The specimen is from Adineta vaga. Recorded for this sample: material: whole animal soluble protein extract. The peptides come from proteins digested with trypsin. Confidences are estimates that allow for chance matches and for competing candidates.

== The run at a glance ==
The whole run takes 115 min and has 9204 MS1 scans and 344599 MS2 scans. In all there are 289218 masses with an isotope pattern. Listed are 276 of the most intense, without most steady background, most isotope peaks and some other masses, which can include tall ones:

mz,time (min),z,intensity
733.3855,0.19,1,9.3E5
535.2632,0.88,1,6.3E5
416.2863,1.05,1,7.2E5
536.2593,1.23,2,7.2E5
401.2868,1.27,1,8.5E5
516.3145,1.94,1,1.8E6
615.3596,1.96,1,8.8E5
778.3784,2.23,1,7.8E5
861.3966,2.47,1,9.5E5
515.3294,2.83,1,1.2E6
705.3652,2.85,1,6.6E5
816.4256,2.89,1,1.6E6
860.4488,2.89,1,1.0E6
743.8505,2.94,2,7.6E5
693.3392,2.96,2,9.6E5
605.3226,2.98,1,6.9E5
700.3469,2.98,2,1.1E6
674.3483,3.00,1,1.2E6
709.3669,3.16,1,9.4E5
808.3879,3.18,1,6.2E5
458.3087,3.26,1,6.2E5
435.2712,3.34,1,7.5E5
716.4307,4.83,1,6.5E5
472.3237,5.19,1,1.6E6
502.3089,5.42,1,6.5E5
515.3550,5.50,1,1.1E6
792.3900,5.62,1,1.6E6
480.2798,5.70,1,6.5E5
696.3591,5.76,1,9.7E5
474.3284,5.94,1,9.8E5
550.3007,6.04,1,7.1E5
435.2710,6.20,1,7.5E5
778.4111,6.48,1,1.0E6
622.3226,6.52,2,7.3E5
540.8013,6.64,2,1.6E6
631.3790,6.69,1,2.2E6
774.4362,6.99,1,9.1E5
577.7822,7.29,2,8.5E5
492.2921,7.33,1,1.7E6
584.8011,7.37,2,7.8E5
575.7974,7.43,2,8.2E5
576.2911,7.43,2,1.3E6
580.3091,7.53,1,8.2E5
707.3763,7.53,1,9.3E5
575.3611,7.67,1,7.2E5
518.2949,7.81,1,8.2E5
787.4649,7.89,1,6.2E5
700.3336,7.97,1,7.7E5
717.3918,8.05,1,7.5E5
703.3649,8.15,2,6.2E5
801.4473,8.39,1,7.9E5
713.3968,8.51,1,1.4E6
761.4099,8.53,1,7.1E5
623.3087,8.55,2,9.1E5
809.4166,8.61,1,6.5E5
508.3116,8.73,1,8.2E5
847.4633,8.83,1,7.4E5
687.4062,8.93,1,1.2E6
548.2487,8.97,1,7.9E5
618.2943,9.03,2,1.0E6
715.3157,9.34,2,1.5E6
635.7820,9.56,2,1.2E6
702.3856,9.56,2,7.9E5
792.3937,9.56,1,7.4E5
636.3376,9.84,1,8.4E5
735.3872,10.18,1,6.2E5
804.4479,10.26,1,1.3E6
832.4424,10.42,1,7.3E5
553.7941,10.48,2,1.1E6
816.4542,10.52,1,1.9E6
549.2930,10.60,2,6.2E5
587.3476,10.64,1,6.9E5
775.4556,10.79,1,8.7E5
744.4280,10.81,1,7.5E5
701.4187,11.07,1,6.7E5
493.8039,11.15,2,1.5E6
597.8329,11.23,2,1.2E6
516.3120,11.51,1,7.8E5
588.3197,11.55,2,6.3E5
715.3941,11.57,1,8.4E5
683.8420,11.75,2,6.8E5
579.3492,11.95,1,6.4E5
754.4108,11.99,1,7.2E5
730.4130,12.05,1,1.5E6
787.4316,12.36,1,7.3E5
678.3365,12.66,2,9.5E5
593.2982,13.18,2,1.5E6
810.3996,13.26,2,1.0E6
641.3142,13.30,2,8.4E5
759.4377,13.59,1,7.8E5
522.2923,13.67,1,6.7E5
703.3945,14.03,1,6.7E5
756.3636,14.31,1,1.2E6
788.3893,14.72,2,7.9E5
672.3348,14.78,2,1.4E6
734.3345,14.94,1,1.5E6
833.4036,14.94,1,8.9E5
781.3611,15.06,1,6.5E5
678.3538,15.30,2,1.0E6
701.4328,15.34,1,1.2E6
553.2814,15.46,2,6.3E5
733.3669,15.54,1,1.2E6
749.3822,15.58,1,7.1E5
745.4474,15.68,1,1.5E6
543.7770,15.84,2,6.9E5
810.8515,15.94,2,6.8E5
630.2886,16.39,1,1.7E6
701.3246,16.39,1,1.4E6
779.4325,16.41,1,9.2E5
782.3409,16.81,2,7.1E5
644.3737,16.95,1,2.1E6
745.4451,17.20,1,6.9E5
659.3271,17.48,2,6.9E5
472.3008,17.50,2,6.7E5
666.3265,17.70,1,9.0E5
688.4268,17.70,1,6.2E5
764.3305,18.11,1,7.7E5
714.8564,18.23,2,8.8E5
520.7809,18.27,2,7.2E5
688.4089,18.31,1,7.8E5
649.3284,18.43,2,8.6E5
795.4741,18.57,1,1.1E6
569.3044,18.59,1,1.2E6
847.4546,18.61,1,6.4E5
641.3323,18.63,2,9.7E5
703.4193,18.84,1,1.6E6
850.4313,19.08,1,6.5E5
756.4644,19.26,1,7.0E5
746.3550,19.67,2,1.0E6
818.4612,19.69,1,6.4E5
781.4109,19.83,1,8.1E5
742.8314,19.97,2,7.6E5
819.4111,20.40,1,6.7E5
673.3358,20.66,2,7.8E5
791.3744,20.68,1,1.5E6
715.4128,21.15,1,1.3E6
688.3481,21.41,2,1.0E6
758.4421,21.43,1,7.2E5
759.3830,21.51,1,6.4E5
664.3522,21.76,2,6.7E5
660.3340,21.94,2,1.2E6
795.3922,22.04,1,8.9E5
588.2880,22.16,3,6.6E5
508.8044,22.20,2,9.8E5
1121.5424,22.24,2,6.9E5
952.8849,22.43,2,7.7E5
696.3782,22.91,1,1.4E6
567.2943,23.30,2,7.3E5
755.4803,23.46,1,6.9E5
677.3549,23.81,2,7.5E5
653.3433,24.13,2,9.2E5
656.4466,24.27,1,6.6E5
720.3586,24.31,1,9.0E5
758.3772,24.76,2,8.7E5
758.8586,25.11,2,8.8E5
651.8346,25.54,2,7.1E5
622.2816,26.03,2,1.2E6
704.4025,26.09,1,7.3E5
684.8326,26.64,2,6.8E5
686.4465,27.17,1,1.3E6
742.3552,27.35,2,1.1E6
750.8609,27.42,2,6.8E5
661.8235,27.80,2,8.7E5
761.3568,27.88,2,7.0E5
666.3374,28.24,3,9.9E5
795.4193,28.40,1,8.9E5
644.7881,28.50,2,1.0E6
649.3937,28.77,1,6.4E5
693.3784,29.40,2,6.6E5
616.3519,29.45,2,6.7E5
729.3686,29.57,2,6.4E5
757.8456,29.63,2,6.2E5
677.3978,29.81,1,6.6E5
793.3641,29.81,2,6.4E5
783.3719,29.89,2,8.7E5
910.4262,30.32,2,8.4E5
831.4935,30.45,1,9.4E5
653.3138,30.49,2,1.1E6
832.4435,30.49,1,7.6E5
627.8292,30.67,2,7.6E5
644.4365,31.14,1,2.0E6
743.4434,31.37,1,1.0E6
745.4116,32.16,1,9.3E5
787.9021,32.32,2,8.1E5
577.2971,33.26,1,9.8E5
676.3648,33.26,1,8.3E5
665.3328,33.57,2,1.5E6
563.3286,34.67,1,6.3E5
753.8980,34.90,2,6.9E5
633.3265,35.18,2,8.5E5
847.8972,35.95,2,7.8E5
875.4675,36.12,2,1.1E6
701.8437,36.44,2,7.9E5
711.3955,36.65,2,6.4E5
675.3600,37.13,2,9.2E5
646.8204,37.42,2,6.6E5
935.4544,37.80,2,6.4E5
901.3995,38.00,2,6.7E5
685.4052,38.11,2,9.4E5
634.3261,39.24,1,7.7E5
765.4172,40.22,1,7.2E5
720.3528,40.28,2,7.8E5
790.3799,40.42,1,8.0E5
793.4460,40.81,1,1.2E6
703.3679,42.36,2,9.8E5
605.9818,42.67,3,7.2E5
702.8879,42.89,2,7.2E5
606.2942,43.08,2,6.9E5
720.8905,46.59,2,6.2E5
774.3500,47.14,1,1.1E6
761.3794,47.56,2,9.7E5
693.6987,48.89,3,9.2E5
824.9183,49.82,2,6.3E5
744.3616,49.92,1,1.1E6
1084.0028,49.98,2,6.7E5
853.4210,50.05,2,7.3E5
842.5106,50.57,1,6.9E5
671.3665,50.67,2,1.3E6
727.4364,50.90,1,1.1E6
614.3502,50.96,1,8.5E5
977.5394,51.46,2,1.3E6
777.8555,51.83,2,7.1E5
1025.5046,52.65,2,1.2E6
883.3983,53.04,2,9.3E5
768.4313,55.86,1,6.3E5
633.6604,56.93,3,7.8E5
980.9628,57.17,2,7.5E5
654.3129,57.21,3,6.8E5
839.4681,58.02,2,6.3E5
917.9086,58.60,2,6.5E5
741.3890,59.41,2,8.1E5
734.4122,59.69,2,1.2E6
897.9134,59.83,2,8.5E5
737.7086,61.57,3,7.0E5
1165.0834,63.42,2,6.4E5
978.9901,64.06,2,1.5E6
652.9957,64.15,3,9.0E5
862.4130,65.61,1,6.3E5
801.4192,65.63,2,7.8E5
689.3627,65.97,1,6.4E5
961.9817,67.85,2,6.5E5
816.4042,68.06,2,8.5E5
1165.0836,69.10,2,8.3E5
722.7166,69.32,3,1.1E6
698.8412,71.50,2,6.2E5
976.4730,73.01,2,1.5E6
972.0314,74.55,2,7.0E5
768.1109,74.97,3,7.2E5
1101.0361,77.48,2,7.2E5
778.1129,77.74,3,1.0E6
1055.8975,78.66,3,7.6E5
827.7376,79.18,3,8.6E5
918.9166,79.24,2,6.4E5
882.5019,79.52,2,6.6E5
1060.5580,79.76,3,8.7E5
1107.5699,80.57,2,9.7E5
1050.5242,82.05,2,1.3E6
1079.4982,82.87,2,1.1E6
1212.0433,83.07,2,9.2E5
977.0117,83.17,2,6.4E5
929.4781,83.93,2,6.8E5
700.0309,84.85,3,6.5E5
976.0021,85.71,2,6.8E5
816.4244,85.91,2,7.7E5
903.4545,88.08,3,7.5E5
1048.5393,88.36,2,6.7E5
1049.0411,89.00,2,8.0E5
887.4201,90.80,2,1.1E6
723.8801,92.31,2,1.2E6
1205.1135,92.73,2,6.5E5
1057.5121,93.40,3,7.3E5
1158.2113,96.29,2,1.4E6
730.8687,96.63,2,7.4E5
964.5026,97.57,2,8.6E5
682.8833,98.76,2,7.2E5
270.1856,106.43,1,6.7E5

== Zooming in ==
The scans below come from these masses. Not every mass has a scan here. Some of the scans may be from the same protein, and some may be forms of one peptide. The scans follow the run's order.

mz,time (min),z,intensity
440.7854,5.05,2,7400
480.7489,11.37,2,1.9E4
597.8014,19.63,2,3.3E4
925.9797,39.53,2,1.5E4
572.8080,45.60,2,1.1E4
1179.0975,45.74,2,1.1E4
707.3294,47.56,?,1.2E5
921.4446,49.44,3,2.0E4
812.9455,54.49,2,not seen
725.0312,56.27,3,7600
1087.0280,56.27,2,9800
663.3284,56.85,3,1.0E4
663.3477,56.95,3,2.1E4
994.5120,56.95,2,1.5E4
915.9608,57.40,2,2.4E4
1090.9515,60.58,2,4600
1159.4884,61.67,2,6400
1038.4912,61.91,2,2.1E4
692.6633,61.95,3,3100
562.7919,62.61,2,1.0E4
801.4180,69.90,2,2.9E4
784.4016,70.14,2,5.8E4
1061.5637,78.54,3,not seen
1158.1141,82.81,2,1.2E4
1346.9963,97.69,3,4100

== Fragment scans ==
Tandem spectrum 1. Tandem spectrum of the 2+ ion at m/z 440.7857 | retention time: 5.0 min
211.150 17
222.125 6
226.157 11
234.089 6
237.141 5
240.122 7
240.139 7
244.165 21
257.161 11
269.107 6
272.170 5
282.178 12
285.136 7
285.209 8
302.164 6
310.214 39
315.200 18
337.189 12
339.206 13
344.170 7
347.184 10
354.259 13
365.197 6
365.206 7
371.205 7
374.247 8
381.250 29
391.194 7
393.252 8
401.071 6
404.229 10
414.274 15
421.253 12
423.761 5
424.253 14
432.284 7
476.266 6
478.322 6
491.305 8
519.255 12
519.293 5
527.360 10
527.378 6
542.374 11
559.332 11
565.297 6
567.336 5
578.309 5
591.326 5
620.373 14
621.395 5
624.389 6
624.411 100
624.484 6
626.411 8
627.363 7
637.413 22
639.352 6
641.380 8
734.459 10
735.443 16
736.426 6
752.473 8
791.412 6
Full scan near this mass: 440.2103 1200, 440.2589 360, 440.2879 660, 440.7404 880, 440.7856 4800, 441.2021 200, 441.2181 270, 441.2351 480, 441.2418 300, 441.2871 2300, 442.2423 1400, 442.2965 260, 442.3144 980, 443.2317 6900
Peak annotations:
624.411 y(6)
310.214 internal-PLV
381.250 internal-PLVA
637.413 b(6)
244.165 y(2)
315.200 y(3)
735.443 y(7)-NH3
414.274 y(4)
620.373 b(6)-NH3
339.206 internal-QPL
337.189 b(3)-NH3
257.161 b(2)
226.157 y(2)-H2O
527.360 y(5)
734.459 b(7)
752.473 y(7)
What it could be: {"KQPLVAPK": "very high"}
Source protein: Ig-like domain-containing protein (XAT740_LOCUS21904, A0A814U8L3, Adineta ricciae)

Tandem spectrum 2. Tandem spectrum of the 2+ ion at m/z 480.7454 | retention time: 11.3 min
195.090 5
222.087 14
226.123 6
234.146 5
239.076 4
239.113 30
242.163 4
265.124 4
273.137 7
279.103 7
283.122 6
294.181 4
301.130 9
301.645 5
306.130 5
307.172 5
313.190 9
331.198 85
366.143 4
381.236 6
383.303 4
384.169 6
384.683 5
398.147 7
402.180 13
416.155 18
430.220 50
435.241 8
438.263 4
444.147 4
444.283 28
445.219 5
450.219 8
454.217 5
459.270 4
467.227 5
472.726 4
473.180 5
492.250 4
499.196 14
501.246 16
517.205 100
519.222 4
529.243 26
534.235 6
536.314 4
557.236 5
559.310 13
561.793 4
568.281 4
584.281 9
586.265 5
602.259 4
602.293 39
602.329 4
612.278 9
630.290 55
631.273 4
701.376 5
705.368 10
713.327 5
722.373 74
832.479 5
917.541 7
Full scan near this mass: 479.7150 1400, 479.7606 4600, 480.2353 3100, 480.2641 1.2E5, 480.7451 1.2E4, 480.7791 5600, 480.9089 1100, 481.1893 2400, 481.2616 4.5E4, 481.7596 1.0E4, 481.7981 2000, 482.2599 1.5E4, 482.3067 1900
Peak annotations:
517.205 b(4)
331.198 y(3)
722.373 y(6)
630.290 b(5)
430.220 y(7)(2+)
602.293 a(5)
239.113 b(2)
444.283 y(4)
529.243 internal-HYDI
416.155 internal-HYD
499.196 b(4)-H2O
559.310 y(5)
402.180 b(3)
301.130 internal-HY
612.278 b(5)-H2O
313.190 y(3)-H2O
273.137 internal-HY-CO
384.169 b(3)-H2O
234.146 y(2)
What it could be: {"THYDIPSK": "very high"}
Source protein: Ig-like domain-containing protein (XAT740_LOCUS21904, A0A814U8L3, Adineta ricciae)

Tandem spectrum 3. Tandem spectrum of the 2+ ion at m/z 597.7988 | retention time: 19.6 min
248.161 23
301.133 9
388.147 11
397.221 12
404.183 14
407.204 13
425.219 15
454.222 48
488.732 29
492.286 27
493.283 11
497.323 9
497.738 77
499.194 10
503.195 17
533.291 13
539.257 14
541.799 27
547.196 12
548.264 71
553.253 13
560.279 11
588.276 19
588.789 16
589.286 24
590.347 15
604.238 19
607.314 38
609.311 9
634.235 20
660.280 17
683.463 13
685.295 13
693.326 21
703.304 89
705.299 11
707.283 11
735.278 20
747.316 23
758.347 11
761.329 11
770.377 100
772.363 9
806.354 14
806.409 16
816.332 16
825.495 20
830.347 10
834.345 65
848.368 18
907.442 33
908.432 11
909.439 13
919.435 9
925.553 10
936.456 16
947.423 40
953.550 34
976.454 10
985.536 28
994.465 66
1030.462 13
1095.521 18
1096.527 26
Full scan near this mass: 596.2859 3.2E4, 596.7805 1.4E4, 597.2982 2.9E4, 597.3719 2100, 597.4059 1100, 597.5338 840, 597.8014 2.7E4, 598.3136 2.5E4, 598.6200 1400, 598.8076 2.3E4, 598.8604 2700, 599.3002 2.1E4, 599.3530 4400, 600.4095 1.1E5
Peak annotations:
770.377 y(6)
703.304 b(6)
497.738 y(8)(2+)
548.264 y(9)(2+)
994.465 y(8)
834.345 b(7)
454.222 y(7)(2+)
947.423 b(8)
607.314 y(5)
907.442 y(7)
488.732 y(8)-H2O(2+)
492.286 y(4)
589.286 precursor-NH3(2+)
248.161 y(2)
588.276 b(5)
1095.521 y(9)
588.789 precursor-H2O(2+)
816.332 b(7)-H2O
425.219 b(4)
539.257 y(9)-H2O(2+)
806.354 a(7)
1030.462 b(9)-H2O
685.295 b(6)-H2O
407.204 b(4)-H2O
547.196 internal-HYDM
397.221 a(4)
976.454 y(8)-H2O
301.133 internal-HY
919.435 a(8)
What it could be: {"VTSHYDMLTK": "very high"}
Source protein: Ig-like domain-containing protein (XAT740_LOCUS21904, A0A814U8L3, Adineta ricciae)

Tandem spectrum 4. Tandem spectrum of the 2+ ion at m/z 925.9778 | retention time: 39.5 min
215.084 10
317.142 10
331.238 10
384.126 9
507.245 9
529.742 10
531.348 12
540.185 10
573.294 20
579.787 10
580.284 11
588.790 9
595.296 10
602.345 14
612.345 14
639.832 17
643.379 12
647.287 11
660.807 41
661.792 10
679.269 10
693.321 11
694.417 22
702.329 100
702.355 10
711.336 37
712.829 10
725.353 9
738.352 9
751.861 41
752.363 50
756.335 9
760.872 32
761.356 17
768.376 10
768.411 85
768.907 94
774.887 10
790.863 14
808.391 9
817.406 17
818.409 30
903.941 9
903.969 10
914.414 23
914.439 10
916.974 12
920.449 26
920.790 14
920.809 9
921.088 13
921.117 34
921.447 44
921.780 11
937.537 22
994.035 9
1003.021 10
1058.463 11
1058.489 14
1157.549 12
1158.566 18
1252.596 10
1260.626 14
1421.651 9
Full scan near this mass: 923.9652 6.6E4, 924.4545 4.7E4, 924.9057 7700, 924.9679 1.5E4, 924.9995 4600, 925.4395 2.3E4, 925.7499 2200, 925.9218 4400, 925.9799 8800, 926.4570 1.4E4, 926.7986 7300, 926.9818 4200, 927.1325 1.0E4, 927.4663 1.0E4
Peak annotations: no ion series assigned
What it could be: not identified

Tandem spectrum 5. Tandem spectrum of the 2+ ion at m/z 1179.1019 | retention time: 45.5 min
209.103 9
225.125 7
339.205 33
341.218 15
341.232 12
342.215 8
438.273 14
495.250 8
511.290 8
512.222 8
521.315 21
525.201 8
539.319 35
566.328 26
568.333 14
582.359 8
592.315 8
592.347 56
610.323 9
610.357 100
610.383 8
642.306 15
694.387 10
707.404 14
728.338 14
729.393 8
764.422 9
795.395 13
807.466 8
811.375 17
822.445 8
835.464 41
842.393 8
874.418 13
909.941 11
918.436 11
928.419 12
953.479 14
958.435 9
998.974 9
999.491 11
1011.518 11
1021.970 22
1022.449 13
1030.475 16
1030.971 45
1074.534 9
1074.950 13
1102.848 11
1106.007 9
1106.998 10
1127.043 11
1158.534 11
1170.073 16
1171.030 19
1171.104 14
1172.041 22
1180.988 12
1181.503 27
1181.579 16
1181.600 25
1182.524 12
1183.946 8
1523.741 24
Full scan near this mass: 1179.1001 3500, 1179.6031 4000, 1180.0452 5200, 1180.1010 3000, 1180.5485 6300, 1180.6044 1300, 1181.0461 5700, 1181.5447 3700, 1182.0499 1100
Peak annotations:
610.357 b(6)
592.347 b(6)-H2O
835.464 b(8)
539.319 b(5)
339.205 b(3)
566.328 y(5)
521.315 b(5)-H2O
1170.073 precursor-H2O(2+)
341.218 y(3)
953.479 y(8)
707.404 b(7)
438.273 b(4)
874.418 y(15)(2+)
909.941 y(16)(2+)
694.387 y(6)
807.466 a(8)
822.445 y(7)
582.359 a(6)
What it could be: {"PLQVTAPQPTQQDMQQPQPPK": "very high"}
Source protein: Ig-like domain-containing protein (XAT740_LOCUS21904, A0A814U8L3, Adineta ricciae)

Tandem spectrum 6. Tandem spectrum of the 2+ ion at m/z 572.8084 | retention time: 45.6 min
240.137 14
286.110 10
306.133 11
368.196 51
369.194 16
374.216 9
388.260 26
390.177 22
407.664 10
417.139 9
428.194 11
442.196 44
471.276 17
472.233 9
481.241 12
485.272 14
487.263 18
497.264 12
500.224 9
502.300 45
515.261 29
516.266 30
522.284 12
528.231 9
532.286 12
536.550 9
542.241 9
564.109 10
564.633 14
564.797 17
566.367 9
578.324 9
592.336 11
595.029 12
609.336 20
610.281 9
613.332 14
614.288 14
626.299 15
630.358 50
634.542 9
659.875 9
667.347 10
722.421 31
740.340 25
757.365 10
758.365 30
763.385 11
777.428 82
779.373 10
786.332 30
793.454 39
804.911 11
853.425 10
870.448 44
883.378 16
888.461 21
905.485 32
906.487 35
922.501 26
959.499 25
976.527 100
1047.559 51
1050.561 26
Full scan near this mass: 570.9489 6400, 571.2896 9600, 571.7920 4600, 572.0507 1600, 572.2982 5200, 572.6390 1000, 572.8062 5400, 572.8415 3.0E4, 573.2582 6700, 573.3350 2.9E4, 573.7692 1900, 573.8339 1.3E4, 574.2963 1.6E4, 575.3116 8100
Peak annotations:
976.527 y(8)
777.428 y(6)
368.196 b(4)
1047.559 y(9)
630.358 y(5)
502.300 y(4)
870.448 b(8)
906.487 y(7) iso1
905.485 y(7)
515.261 b(5)
388.260 y(3)
740.340 b(7)-NH3
959.499 y(8)-NH3
390.177 internal-FQN
888.461 y(7)-NH3
626.299 b(6)-NH3
485.272 y(4)-NH3
613.332 y(5)-NH3
240.137 b(3)
757.365 b(7)
853.425 b(8)-NH3
What it could be: {"PAAQFQNIQK": "moderate", "PAAQFQNLQK": "very low"}
Source protein: Ig-like domain-containing protein (XAT740_LOCUS21904, A0A814U8L3, Adineta ricciae)

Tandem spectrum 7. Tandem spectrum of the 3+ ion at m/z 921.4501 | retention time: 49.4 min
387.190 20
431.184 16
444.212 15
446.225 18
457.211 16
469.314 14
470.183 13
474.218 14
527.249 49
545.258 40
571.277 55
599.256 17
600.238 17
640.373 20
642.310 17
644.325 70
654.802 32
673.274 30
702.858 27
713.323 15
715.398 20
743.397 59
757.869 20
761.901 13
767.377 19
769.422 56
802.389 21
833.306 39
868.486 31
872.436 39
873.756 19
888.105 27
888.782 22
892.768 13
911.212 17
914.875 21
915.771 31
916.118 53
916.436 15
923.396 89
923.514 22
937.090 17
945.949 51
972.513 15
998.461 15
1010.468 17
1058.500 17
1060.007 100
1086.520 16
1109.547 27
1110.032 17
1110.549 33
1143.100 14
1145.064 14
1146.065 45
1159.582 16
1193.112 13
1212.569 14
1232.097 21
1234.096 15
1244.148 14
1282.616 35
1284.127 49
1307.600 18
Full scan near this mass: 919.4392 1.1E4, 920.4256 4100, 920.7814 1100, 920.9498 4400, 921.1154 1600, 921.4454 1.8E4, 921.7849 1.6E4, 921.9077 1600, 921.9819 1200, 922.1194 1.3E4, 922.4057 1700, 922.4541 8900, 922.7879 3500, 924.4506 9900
Peak annotations: no ion series assigned
What it could be: no confident match

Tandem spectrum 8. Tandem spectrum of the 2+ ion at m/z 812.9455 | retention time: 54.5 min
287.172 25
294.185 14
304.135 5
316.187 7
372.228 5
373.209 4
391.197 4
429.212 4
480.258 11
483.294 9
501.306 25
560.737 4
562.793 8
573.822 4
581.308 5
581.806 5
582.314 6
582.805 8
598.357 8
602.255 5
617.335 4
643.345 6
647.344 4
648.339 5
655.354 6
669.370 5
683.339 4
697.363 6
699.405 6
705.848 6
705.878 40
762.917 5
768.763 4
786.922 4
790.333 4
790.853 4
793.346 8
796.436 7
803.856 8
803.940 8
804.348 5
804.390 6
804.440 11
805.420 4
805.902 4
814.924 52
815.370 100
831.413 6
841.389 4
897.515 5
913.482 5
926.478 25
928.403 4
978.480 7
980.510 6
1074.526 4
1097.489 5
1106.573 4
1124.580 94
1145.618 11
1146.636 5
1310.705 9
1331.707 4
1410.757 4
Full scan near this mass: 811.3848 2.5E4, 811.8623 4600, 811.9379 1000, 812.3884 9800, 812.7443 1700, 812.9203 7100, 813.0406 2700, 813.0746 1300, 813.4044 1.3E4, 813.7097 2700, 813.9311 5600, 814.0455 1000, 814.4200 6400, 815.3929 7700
Peak annotations:
1124.580 y(9)
705.878 y(12)(2+)
501.306 b(5)
287.172 internal-TGK
926.478 y(7)
294.185 y(2)
804.440 precursor-NH3(2+)
1145.618 b(11)
480.258 y(3)
483.294 b(5)-H2O
562.793 y(9)(2+)
803.940 precursor-H2O(2+)
598.357 b(6)
316.187 b(3)
699.405 b(7)
697.363 y(12)-NH3(2+)
655.354 y(11)(2+)
581.308 y(4)
897.515 b(9)
1331.707 b(12)
1410.757 y(12)
373.209 b(4)
1106.573 y(9)-H2O
What it could be: {"TITGKPTPTFTWFK": "very high"}
Source protein: Ig-like domain-containing protein (XAT740_LOCUS21904, A0A814U8L3, Adineta ricciae)

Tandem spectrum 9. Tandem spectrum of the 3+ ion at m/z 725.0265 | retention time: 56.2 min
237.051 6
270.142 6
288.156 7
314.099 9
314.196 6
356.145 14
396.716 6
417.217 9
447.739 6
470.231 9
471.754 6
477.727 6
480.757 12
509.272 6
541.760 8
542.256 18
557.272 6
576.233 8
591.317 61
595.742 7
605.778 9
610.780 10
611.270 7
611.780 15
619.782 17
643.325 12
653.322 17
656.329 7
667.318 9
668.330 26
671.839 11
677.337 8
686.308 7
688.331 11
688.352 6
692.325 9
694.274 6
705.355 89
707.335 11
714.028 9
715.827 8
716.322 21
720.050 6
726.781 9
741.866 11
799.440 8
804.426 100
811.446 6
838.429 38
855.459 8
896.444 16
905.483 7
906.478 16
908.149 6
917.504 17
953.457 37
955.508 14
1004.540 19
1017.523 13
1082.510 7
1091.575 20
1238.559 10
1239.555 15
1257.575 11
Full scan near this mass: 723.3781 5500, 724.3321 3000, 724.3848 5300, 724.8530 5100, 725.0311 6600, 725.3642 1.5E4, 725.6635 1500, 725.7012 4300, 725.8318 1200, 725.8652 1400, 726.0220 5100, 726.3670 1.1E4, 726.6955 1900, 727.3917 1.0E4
Peak annotations:
804.426 y(7)
705.355 y(6)
591.317 y(5)
838.429 b(8)
953.457 b(9)
668.330 y(12)(2+)
1091.575 y(10)
1004.540 y(9)
917.504 y(8)
619.782 b(12)-H2O(2+)
1239.555 b(12)-NH3
356.145 internal-PEE
688.331 y(6)-NH3
707.335 b(7)-H2O
1238.559 b(12)-H2O
541.760 b(10)(2+)
288.156 internal-SSI
1082.510 b(10)
What it could be: {"KPEEGPSIDESSIVNPEAFK": "high"}
Source protein: Ig-like domain-containing protein (XAT740_LOCUS21904, A0A814U8L3, Adineta ricciae)

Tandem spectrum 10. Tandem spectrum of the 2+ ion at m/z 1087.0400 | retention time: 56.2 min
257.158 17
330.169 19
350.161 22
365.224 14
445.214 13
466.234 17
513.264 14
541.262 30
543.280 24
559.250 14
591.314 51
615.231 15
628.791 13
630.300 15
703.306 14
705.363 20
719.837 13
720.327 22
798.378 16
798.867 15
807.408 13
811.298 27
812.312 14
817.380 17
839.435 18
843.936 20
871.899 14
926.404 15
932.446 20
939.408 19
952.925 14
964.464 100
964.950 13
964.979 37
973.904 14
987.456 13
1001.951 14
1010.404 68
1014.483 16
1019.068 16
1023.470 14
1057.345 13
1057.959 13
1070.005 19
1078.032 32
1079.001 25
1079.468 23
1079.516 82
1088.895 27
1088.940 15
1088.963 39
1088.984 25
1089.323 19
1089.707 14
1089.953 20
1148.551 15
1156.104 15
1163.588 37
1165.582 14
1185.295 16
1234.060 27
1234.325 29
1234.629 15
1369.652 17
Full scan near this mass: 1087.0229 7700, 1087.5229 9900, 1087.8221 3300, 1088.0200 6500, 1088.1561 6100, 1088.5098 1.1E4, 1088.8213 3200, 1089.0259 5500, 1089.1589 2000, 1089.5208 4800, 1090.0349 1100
Peak annotations:
591.314 y(5)
1078.032 precursor-H2O(2+)
541.262 b(5)
705.363 y(6)
466.234 b(4)-H2O
1369.652 b(13)
1014.483 y(19)-NH3(2+)
365.224 y(3)
628.791 b(12)(2+)
What it could be: {"KPEEGPSIDESSIVNPEAFK": "high"}
Source protein: Ig-like domain-containing protein (XAT740_LOCUS21904, A0A814U8L3, Adineta ricciae)

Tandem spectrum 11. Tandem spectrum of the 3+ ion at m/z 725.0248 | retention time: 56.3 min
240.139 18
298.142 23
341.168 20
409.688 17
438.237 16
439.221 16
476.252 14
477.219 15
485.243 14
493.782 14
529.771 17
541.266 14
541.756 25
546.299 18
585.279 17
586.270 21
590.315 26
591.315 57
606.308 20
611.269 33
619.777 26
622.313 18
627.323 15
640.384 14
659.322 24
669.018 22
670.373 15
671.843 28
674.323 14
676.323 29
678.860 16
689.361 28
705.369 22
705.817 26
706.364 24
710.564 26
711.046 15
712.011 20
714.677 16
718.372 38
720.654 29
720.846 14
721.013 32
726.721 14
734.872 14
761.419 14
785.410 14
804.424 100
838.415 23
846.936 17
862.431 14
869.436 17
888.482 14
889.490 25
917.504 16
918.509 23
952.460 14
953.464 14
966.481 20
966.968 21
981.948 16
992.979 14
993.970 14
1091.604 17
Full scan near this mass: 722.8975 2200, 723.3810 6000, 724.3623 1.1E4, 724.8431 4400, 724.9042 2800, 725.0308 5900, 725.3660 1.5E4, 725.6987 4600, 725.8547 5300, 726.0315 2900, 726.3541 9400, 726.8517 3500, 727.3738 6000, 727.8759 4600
Same precursor as scan 9 and at about the same time. Shared peaks include scan 9's b(8), b(9), b(10)(2+), y(5), y(6), y(7) and y(8).
Peak annotations:
804.424 y(7)
591.315 y(5)
676.323 b(13)-H2O(2+)
619.777 b(12)-H2O(2+)
541.756 b(10)(2+)
659.322 y(12)-H2O(2+)
838.415 b(8)
298.142 internal-PEA
705.369 y(6)
546.299 y(10)(2+)
585.279 b(11)(2+)
917.504 y(8)
953.464 b(9)
541.266 b(5)
476.252 y(4)-H2O
734.872 b(14)(2+)
What it could be: {"KPEEGPSIDESSIVNPEAFK": "high"}
Source protein: Ig-like domain-containing protein (XAT740_LOCUS21904, A0A814U8L3, Adineta ricciae)

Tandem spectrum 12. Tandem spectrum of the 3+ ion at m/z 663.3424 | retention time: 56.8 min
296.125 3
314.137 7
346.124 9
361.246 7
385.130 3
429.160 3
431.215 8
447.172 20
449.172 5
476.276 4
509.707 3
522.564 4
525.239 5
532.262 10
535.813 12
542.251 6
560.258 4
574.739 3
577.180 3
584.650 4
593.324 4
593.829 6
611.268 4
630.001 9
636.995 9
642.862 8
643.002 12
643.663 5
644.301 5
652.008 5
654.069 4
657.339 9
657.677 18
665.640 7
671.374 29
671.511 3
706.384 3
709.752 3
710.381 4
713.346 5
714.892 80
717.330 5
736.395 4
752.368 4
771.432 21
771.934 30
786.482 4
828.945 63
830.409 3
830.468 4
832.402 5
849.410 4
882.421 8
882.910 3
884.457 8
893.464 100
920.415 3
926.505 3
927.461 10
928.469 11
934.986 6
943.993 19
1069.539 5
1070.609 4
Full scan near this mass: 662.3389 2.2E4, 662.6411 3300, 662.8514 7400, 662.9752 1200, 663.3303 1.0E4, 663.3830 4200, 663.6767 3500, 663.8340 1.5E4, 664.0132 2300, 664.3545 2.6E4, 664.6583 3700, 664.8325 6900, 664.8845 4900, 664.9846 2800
Peak annotations:
893.464 y(16)(2+)
714.892 y(13)(2+)
828.945 y(15)(2+)
771.934 y(14)(2+) iso1
671.374 y(12)(2+)
771.432 y(14)(2+)
447.172 b(4)
943.993 y(17)(2+)
657.677 precursor-NH3(3+)
535.813 y(9)(2+)
532.262 a(5)
346.124 internal-TED
657.339 precursor-H2O(3+)
884.457 y(16)-H2O(2+)
642.862 y(11)(2+)
314.137 b(3)-H2O
361.246 y(3)
542.251 b(5)-H2O
934.986 y(17)-H2O(2+)
1070.609 y(9)
476.276 y(4)
560.258 b(5)
593.324 y(10)(2+)
429.160 b(4)-H2O
706.384 y(13)-NH3(2+)
What it could be: {"TTEDISGVDERPLVDLTK": "very high"}
Source protein: Ig-like domain-containing protein (XAT740_LOCUS21904, A0A814U8L3, Adineta ricciae)

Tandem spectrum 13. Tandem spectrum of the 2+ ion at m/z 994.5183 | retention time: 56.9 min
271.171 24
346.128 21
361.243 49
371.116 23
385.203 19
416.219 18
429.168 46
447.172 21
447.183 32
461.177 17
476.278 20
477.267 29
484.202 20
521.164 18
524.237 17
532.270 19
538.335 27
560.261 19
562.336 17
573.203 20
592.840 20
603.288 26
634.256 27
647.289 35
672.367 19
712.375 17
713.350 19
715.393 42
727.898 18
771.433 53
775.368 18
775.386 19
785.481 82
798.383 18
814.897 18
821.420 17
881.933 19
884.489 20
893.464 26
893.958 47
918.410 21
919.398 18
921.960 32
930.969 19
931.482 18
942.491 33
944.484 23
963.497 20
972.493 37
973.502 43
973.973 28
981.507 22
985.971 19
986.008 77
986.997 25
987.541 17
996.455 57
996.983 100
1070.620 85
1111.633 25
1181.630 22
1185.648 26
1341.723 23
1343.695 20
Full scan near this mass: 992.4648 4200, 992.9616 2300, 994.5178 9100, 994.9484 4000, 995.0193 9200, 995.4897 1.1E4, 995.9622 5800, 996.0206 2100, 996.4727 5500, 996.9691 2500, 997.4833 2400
Same neutral mass as scan 12, at another charge and at about the same time. The peaks in common include that scan's b(4), b(5), y(3), y(4), y(9), y(14)(2+) and y(16)(2+).
Peak annotations:
1070.620 y(9)
785.481 y(7)
986.008 precursor-NH3(2+)
771.433 y(14)(2+)
361.243 y(3)
893.958 y(16)(2+) iso1
429.168 b(4)-H2O
647.289 b(6)
1185.648 y(10)
893.464 y(16)(2+)
1341.723 y(12)
447.172 b(4)
918.410 b(9)
476.278 y(4)
560.261 b(5)
What it could be: {"TTEDISGVDERPLVDLTK": "very high"}
Source protein: Ig-like domain-containing protein (XAT740_LOCUS21904, A0A814U8L3, Adineta ricciae)

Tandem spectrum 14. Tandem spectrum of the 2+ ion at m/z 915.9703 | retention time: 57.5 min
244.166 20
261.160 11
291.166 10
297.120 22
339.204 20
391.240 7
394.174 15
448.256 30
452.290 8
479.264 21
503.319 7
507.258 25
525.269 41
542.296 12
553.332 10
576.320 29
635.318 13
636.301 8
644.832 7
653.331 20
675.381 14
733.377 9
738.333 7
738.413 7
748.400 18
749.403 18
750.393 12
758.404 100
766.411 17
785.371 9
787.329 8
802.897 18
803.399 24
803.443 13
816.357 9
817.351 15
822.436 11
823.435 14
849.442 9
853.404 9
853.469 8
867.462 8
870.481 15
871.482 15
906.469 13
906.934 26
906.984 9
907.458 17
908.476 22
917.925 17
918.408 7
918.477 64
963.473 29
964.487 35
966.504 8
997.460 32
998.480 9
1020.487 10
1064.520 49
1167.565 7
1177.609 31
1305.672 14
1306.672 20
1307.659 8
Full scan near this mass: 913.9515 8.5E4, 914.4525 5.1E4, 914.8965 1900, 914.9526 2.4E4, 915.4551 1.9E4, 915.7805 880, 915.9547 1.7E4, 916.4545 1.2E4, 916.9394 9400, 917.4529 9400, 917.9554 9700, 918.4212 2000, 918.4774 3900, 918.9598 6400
Peak annotations:
758.404 y(13)(2+)
1064.520 y(9)
525.269 b(5)
1177.609 y(10)
448.256 y(4)
576.320 y(5)
963.473 y(8)
507.258 b(5)-H2O
297.120 b(3)-H2O
339.204 internal-QPI
653.331 b(6)
244.166 y(2)
1306.672 y(11) iso1
749.403 y(13)-H2O(2+)
748.400 b(7)-H2O
766.411 b(7)
394.174 b(4)-H2O
675.381 y(6)
1305.672 y(11)
803.443 y(7)
906.469 precursor-H2O(2+)
635.318 b(6)-H2O
822.436 y(14)(2+)
849.442 b(8)-H2O
636.301 b(6)-NH3
452.290 internal-PIQL
867.462 b(8)
391.240 y(3)
738.413 a(7)
644.832 y(11)-NH3(2+)
What it could be: {"EGQPIQLTC(cam)QVQGFPK selected as M+1": "very high"}
Source protein: Ig-like domain-containing protein (XAT740_LOCUS21904, A0A814U8L3, Adineta ricciae)

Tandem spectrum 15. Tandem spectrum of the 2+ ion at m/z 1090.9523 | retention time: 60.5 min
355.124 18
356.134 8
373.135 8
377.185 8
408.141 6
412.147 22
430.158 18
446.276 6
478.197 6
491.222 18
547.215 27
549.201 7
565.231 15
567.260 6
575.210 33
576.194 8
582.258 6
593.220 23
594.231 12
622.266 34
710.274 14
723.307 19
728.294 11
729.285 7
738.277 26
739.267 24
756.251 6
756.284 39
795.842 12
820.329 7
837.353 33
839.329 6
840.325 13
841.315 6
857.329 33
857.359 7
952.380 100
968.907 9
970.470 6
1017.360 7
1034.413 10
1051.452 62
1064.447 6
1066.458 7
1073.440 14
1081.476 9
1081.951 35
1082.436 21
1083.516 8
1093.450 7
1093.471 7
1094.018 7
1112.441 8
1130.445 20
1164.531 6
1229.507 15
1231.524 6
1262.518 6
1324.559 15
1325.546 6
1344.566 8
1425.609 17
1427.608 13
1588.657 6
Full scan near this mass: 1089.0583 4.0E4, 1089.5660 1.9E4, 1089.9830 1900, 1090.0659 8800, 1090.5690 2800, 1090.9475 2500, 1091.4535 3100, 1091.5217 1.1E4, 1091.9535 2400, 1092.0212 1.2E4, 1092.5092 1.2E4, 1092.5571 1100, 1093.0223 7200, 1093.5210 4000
Peak annotations: no ion series assigned
What it could be: no peptide assigned

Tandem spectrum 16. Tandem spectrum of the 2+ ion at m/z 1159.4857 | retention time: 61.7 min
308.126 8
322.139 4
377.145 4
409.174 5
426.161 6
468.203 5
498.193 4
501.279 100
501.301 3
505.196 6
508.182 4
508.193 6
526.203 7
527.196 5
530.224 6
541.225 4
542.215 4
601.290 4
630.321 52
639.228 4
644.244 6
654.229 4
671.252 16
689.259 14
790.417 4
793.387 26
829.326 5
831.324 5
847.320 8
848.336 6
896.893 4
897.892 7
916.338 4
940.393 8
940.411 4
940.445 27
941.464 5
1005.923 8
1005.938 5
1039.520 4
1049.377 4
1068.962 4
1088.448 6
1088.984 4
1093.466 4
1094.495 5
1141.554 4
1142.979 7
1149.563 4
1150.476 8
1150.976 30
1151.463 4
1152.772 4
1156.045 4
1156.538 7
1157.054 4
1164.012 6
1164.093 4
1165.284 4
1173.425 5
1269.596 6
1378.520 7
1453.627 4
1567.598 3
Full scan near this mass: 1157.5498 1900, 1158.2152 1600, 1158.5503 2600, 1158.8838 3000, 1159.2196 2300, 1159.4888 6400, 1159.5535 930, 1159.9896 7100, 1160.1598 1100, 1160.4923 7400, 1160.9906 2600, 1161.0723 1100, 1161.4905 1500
Peak annotations:
501.279 y(4)
630.321 y(5)
1150.976 precursor-NH3(2+)
940.445 y(7)
793.387 y(6)
671.252 b(6)-H2O
689.259 b(6)
308.126 b(3)
1150.476 precursor-H2O(2+)
847.320 b(8)
1005.923 y(17)(2+)
1378.520 b(13)
526.203 b(5)
1269.596 y(10)
409.174 internal-SYGT
829.326 b(8)-H2O
1049.377 b(10)
322.139 internal-YGT
940.411 y(16)(2+)
508.182 b(5)-H2O
1039.520 y(8)
896.893 y(15)(2+)
1453.627 y(12)-H2O
916.338 b(9)-H2O
What it could be: {"SGYMSYGTSDDDVFYEPTQR": "very high"}
Source protein: Ig-like domain-containing protein (XAT740_LOCUS21904, A0A814U8L3, Adineta ricciae)

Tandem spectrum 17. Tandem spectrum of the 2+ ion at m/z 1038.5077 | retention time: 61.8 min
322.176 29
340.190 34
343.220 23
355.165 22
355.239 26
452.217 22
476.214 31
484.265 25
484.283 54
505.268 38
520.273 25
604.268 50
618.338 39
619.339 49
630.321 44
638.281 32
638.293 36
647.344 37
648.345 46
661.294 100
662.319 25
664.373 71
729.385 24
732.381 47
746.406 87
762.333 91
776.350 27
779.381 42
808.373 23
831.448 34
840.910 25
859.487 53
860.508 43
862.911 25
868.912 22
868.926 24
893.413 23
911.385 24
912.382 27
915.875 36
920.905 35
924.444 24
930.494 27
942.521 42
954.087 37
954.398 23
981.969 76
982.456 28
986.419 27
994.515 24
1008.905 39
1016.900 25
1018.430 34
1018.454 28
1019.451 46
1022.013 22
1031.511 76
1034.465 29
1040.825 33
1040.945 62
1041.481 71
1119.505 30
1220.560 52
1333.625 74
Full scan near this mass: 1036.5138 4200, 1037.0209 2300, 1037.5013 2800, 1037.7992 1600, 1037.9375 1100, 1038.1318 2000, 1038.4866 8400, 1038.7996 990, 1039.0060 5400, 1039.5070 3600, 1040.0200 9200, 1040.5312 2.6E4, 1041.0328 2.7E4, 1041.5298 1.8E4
Peak annotations:
981.969 y(18)(2+)
664.373 b(7)
732.381 y(6)
618.338 y(5)
831.448 y(7)
340.190 b(3)
322.176 b(3)-H2O
924.444 y(17)-H2O(2+)
994.515 y(8)
868.912 y(16)(2+)
What it could be: {"IPEGPAVDESSYVNPQAFR": "high"}
Source protein: Ig-like domain-containing protein (XAT740_LOCUS21904, A0A814U8L3, Adineta ricciae)

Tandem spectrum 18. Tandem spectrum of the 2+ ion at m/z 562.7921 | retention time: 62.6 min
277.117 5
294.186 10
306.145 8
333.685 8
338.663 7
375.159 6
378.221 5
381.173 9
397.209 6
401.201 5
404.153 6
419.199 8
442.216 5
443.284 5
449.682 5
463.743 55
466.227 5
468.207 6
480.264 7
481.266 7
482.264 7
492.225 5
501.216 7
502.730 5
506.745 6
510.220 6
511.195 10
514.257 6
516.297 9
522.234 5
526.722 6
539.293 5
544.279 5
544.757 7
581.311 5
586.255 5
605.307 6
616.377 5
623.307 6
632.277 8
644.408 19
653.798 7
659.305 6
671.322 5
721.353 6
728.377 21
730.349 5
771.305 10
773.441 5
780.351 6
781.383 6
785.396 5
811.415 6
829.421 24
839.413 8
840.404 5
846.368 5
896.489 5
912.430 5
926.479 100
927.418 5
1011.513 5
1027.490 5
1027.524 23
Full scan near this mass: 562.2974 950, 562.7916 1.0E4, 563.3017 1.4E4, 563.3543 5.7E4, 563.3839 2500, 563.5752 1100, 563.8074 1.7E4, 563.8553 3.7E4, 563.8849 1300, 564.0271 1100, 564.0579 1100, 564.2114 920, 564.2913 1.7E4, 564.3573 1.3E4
Against scan 8, this peptide measures about 500.31 Da lighter. The peaks in common include scan 8's y(2), y(3), y(4) and y(7). Moved by the same mass: that scan's b(9) to 397.209 (b(4) here).
Peak annotations:
926.479 y(7)
463.743 y(7)(2+)
829.421 y(6)
1027.524 y(8)
728.377 y(5)
294.186 y(2)
480.264 y(3)
397.209 b(4)
811.415 y(6)-H2O
544.279 b(5)
581.311 y(4)
What it could be: {"PTPTFTWFK": "very high"}
Source protein: Ig-like domain-containing protein (XAT740_LOCUS21904, A0A814U8L3, Adineta ricciae)

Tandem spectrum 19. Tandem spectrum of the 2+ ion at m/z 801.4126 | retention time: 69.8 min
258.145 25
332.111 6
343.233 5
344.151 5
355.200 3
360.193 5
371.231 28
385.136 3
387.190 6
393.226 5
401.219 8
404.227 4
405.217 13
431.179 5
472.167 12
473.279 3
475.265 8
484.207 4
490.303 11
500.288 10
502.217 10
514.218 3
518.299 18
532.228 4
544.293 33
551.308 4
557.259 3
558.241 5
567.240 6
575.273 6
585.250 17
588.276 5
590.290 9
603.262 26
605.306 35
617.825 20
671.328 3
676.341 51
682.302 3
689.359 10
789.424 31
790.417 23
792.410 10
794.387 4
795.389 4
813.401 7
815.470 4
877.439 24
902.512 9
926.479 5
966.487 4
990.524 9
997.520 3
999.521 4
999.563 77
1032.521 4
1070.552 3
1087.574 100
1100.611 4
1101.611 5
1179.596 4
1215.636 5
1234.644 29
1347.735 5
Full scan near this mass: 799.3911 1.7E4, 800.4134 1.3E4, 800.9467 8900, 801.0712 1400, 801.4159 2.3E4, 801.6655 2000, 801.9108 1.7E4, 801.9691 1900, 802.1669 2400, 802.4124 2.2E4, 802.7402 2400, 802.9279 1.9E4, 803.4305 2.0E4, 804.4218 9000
Peak annotations:
999.563 y(9)
676.341 y(6)
605.306 y(5)
789.424 y(7)
603.262 b(6)
585.250 b(6)-H2O
502.217 b(5)
792.410 precursor-H2O(2+)
500.288 y(9)(2+)
902.512 y(8)
813.401 b(8)
387.190 b(4)
332.111 internal-DDT
926.479 b(9)
431.179 internal-SIDD
588.276 y(5)-NH3
1101.611 y(10) iso1
1215.636 y(11)
393.226 y(3)
795.389 b(8)-H2O
1100.611 y(10)
484.207 b(5)-H2O
682.302 b(7)-H2O
997.520 b(10)
What it could be: {"ASIDDTPIIAPDAFR": "very high"}
Source protein: Ig-like domain-containing protein (XAT740_LOCUS21904, A0A814U8L3, Adineta ricciae)

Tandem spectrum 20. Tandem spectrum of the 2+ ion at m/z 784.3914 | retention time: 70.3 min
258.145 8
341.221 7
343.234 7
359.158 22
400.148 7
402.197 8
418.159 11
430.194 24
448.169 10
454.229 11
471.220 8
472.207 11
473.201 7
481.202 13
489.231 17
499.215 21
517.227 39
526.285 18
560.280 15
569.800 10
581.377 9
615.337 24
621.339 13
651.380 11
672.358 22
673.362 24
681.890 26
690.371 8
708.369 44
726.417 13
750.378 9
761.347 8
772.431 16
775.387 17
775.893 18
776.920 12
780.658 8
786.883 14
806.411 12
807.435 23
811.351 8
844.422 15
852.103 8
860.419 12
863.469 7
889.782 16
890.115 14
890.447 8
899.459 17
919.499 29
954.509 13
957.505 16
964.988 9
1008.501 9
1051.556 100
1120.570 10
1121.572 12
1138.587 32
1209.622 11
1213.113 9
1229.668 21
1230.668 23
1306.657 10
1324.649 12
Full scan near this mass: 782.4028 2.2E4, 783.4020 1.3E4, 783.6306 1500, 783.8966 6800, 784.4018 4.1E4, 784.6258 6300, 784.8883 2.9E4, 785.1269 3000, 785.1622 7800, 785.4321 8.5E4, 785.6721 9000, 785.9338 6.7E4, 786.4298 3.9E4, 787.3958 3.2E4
Peak annotations:
1051.556 y(9)
708.369 y(6)
517.227 b(6)
1138.587 y(10)
430.194 b(5)
807.435 y(7)
359.158 b(4)
499.215 b(6)-H2O
775.893 precursor-NH3(2+)
526.285 y(9)(2+)
775.387 precursor-H2O(2+)
489.231 a(6)
621.339 y(5)
954.509 y(8)
1121.572 y(10)-NH3
860.419 b(9)
1324.649 y(12)
1209.622 y(11)
569.800 y(10)(2+)
1120.570 y(10)-H2O
1306.657 y(12)-H2O
761.347 b(8)
402.197 a(5)
What it could be: {"SGVDASPFVSGEIFR": "very high"}
Source protein: Ig-like domain-containing protein (XAT740_LOCUS21904, A0A814U8L3, Adineta ricciae)

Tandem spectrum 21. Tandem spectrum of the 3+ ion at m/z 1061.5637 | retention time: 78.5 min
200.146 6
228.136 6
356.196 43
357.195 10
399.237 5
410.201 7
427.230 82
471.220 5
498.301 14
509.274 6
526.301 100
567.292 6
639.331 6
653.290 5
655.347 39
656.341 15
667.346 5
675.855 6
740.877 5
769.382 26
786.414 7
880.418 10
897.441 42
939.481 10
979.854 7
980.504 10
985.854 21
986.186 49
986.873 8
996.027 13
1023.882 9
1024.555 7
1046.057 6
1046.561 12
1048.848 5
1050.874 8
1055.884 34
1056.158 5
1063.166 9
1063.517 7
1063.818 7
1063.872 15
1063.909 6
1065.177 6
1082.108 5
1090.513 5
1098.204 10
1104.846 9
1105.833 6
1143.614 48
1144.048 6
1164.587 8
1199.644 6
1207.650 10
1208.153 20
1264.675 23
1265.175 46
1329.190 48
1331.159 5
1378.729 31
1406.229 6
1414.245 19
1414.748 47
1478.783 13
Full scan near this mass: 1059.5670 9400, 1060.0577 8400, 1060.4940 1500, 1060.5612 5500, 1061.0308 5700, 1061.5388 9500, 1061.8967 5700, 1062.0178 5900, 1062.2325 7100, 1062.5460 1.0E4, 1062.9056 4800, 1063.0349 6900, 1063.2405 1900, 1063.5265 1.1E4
Peak annotations:
1329.190 y(23)(2+)
1143.614 y(20)(2+)
1414.748 y(25)(2+) iso1
1265.175 y(22)(2+) iso1
1055.884 precursor-NH3(3+)
1378.729 y(24)(2+)
1264.675 y(22)(2+)
1208.153 y(21)(2+) iso1
1414.245 y(25)(2+)
996.027 y(17)(2+)
1207.650 y(21)(2+)
939.481 y(7)
1164.587 y(9)
228.136 b(2)
567.292 y(4)
471.220 internal-VENQ
What it could be: {"NIKAVENQPVVLSAQIEGKPQPQFSWFK": "high"}
Source protein: a variant or close relative of Ig-like domain-containing protein (XAT740_LOCUS21904, A0A814U8L3, Adineta ricciae)

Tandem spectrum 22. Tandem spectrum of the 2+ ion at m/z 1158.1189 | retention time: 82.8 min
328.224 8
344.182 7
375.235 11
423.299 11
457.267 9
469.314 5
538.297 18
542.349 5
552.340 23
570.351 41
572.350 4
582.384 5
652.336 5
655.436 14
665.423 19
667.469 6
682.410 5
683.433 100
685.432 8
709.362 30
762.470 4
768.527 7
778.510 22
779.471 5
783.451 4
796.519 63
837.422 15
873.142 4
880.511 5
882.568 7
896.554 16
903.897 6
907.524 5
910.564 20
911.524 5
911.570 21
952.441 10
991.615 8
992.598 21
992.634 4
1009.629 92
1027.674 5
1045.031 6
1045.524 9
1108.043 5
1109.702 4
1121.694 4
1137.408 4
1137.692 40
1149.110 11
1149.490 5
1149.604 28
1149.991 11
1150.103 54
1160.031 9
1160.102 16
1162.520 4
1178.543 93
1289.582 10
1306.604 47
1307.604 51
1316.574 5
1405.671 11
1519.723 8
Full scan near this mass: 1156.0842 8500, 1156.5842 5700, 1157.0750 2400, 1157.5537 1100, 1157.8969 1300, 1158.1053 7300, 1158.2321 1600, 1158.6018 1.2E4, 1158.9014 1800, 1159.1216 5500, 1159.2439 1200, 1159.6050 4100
Peak annotations:
683.433 b(6)
796.519 b(7)
570.351 b(5)
552.340 b(5)-H2O
778.510 b(7)-H2O
992.598 b(9)-H2O
665.423 b(6)-H2O
538.297 y(4)
655.436 a(6)
423.299 b(4)-H2O
375.235 y(3)
457.267 internal-LTLE
328.224 b(3)
344.182 internal-TLE
768.527 a(7)
What it could be: {"ILTLEILDVHPEDQGTYTVR selected as M+3": "low"}
Source protein: Ig-like domain-containing protein (XAT740_LOCUS21904, A0A814U8L3, Adineta ricciae), if the peptide is right

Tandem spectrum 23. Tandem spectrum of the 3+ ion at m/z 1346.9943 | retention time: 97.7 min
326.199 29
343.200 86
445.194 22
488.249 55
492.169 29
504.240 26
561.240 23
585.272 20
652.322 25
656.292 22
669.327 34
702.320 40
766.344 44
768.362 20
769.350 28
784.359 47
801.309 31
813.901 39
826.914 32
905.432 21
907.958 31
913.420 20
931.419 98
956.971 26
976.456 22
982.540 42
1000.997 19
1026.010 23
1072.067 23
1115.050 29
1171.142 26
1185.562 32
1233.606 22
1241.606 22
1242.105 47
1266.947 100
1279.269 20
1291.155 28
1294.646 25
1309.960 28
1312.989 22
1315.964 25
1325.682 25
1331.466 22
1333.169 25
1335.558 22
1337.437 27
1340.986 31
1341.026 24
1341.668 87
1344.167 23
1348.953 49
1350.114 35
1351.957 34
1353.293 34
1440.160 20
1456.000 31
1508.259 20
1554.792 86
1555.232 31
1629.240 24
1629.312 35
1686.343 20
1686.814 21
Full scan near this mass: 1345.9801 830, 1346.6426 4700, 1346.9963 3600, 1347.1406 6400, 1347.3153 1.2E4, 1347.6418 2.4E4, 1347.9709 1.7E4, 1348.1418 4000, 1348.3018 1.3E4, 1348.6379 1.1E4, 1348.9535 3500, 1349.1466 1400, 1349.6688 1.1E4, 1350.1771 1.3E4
Peak annotations:
931.419 b(7)
1554.792 y(28)(2+)
343.200 b(3)
488.249 b(4)-H2O
784.359 b(6)
1242.105 y(22)(2+) iso1
766.344 b(6)-H2O
669.327 b(5)
1340.986 precursor-H2O(3+)
1291.155 y(23)(2+)
445.194 internal-EISD
1241.606 y(22)(2+)
913.420 b(7)-H2O
What it could be: {"LQTYYDFPSETLVLEISDIWPHDAGNYTVIAENPK": "low"}
Source protein: Ig-like domain-containing protein (XAT740_LOCUS21904, A0A814U8L3, Adineta ricciae), if the peptide is right

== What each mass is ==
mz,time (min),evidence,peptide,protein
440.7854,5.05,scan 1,KQPLVAPK,Ig-like domain-containing protein (A0A814U8L3)
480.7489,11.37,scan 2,THYDIPSK,Ig-like domain-containing protein (A0A814U8L3)
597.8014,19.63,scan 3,VTSHYDMLTK,Ig-like domain-containing protein (A0A814U8L3)
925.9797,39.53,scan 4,not assigned,-
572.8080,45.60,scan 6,PAAQFQNIQK (I or L uncertain),Ig-like domain-containing protein (A0A814U8L3)
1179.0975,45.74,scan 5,PLQVTAPQPTQQDMQQPQPPK,Ig-like domain-containing protein (A0A814U8L3)
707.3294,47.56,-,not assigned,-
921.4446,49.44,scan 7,not assigned,-
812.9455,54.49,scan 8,TITGKPTPTFTWFK,Ig-like domain-containing protein (A0A814U8L3)
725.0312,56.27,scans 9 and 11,KPEEGPSIDESSIVNPEAFK,Ig-like domain-containing protein (A0A814U8L3)
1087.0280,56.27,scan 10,KPEEGPSIDESSIVNPEAFK,Ig-like domain-containing protein (A0A814U8L3)
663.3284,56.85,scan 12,TTEDISGVDERPLVDLTK,Ig-like domain-containing protein (A0A814U8L3)
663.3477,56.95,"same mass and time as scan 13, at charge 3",TTEDISGVDERPLVDLTK,Ig-like domain-containing protein (A0A814U8L3)
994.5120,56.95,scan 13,TTEDISGVDERPLVDLTK,Ig-like domain-containing protein (A0A814U8L3)
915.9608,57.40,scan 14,EGQPIQLTC(cam)QVQGFPK selected as M+1,Ig-like domain-containing protein (A0A814U8L3)
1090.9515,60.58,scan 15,not assigned,-
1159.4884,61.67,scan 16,SGYMSYGTSDDDVFYEPTQR,Ig-like domain-containing protein (A0A814U8L3)
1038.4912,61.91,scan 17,IPEGPAVDESSYVNPQAFR,Ig-like domain-containing protein (A0A814U8L3)
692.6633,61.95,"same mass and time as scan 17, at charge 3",IPEGPAVDESSYVNPQAFR,Ig-like domain-containing protein (A0A814U8L3)
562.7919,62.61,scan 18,PTPTFTWFK,Ig-like domain-containing protein (A0A814U8L3)
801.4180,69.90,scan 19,ASIDDTPIIAPDAFR,Ig-like domain-containing protein (A0A814U8L3)
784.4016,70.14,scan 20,SGVDASPFVSGEIFR,Ig-like domain-containing protein (A0A814U8L3)
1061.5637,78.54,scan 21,NIKAVENQPVVLSAQIEGKPQPQFSWFK,a variant or close relative of Ig-like domain-containing protein (A0A814U8L3)
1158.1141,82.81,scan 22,ILTLEILDVHPEDQGTYTVR selected as M+3 (uncertain),"Ig-like domain-containing protein (A0A814U8L3), if the peptide is right"
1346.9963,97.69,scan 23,LQTYYDFPSETLVLEISDIWPHDAGNYTVIAENPK (uncertain),"Ig-like domain-containing protein (A0A814U8L3), if the peptide is right"

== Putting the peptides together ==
- Scans 1, 2, 3, 5, 6, 8, 9, 10, 11, 12, 13, 14, 16, 17, 18, 19, 20 and 21: 15 peptides of Ig-like domain-containing protein (XAT740_LOCUS21904, A0A814U8L3, Adineta ricciae) or of its close relatives. Scans 22 and 23 may belong here too.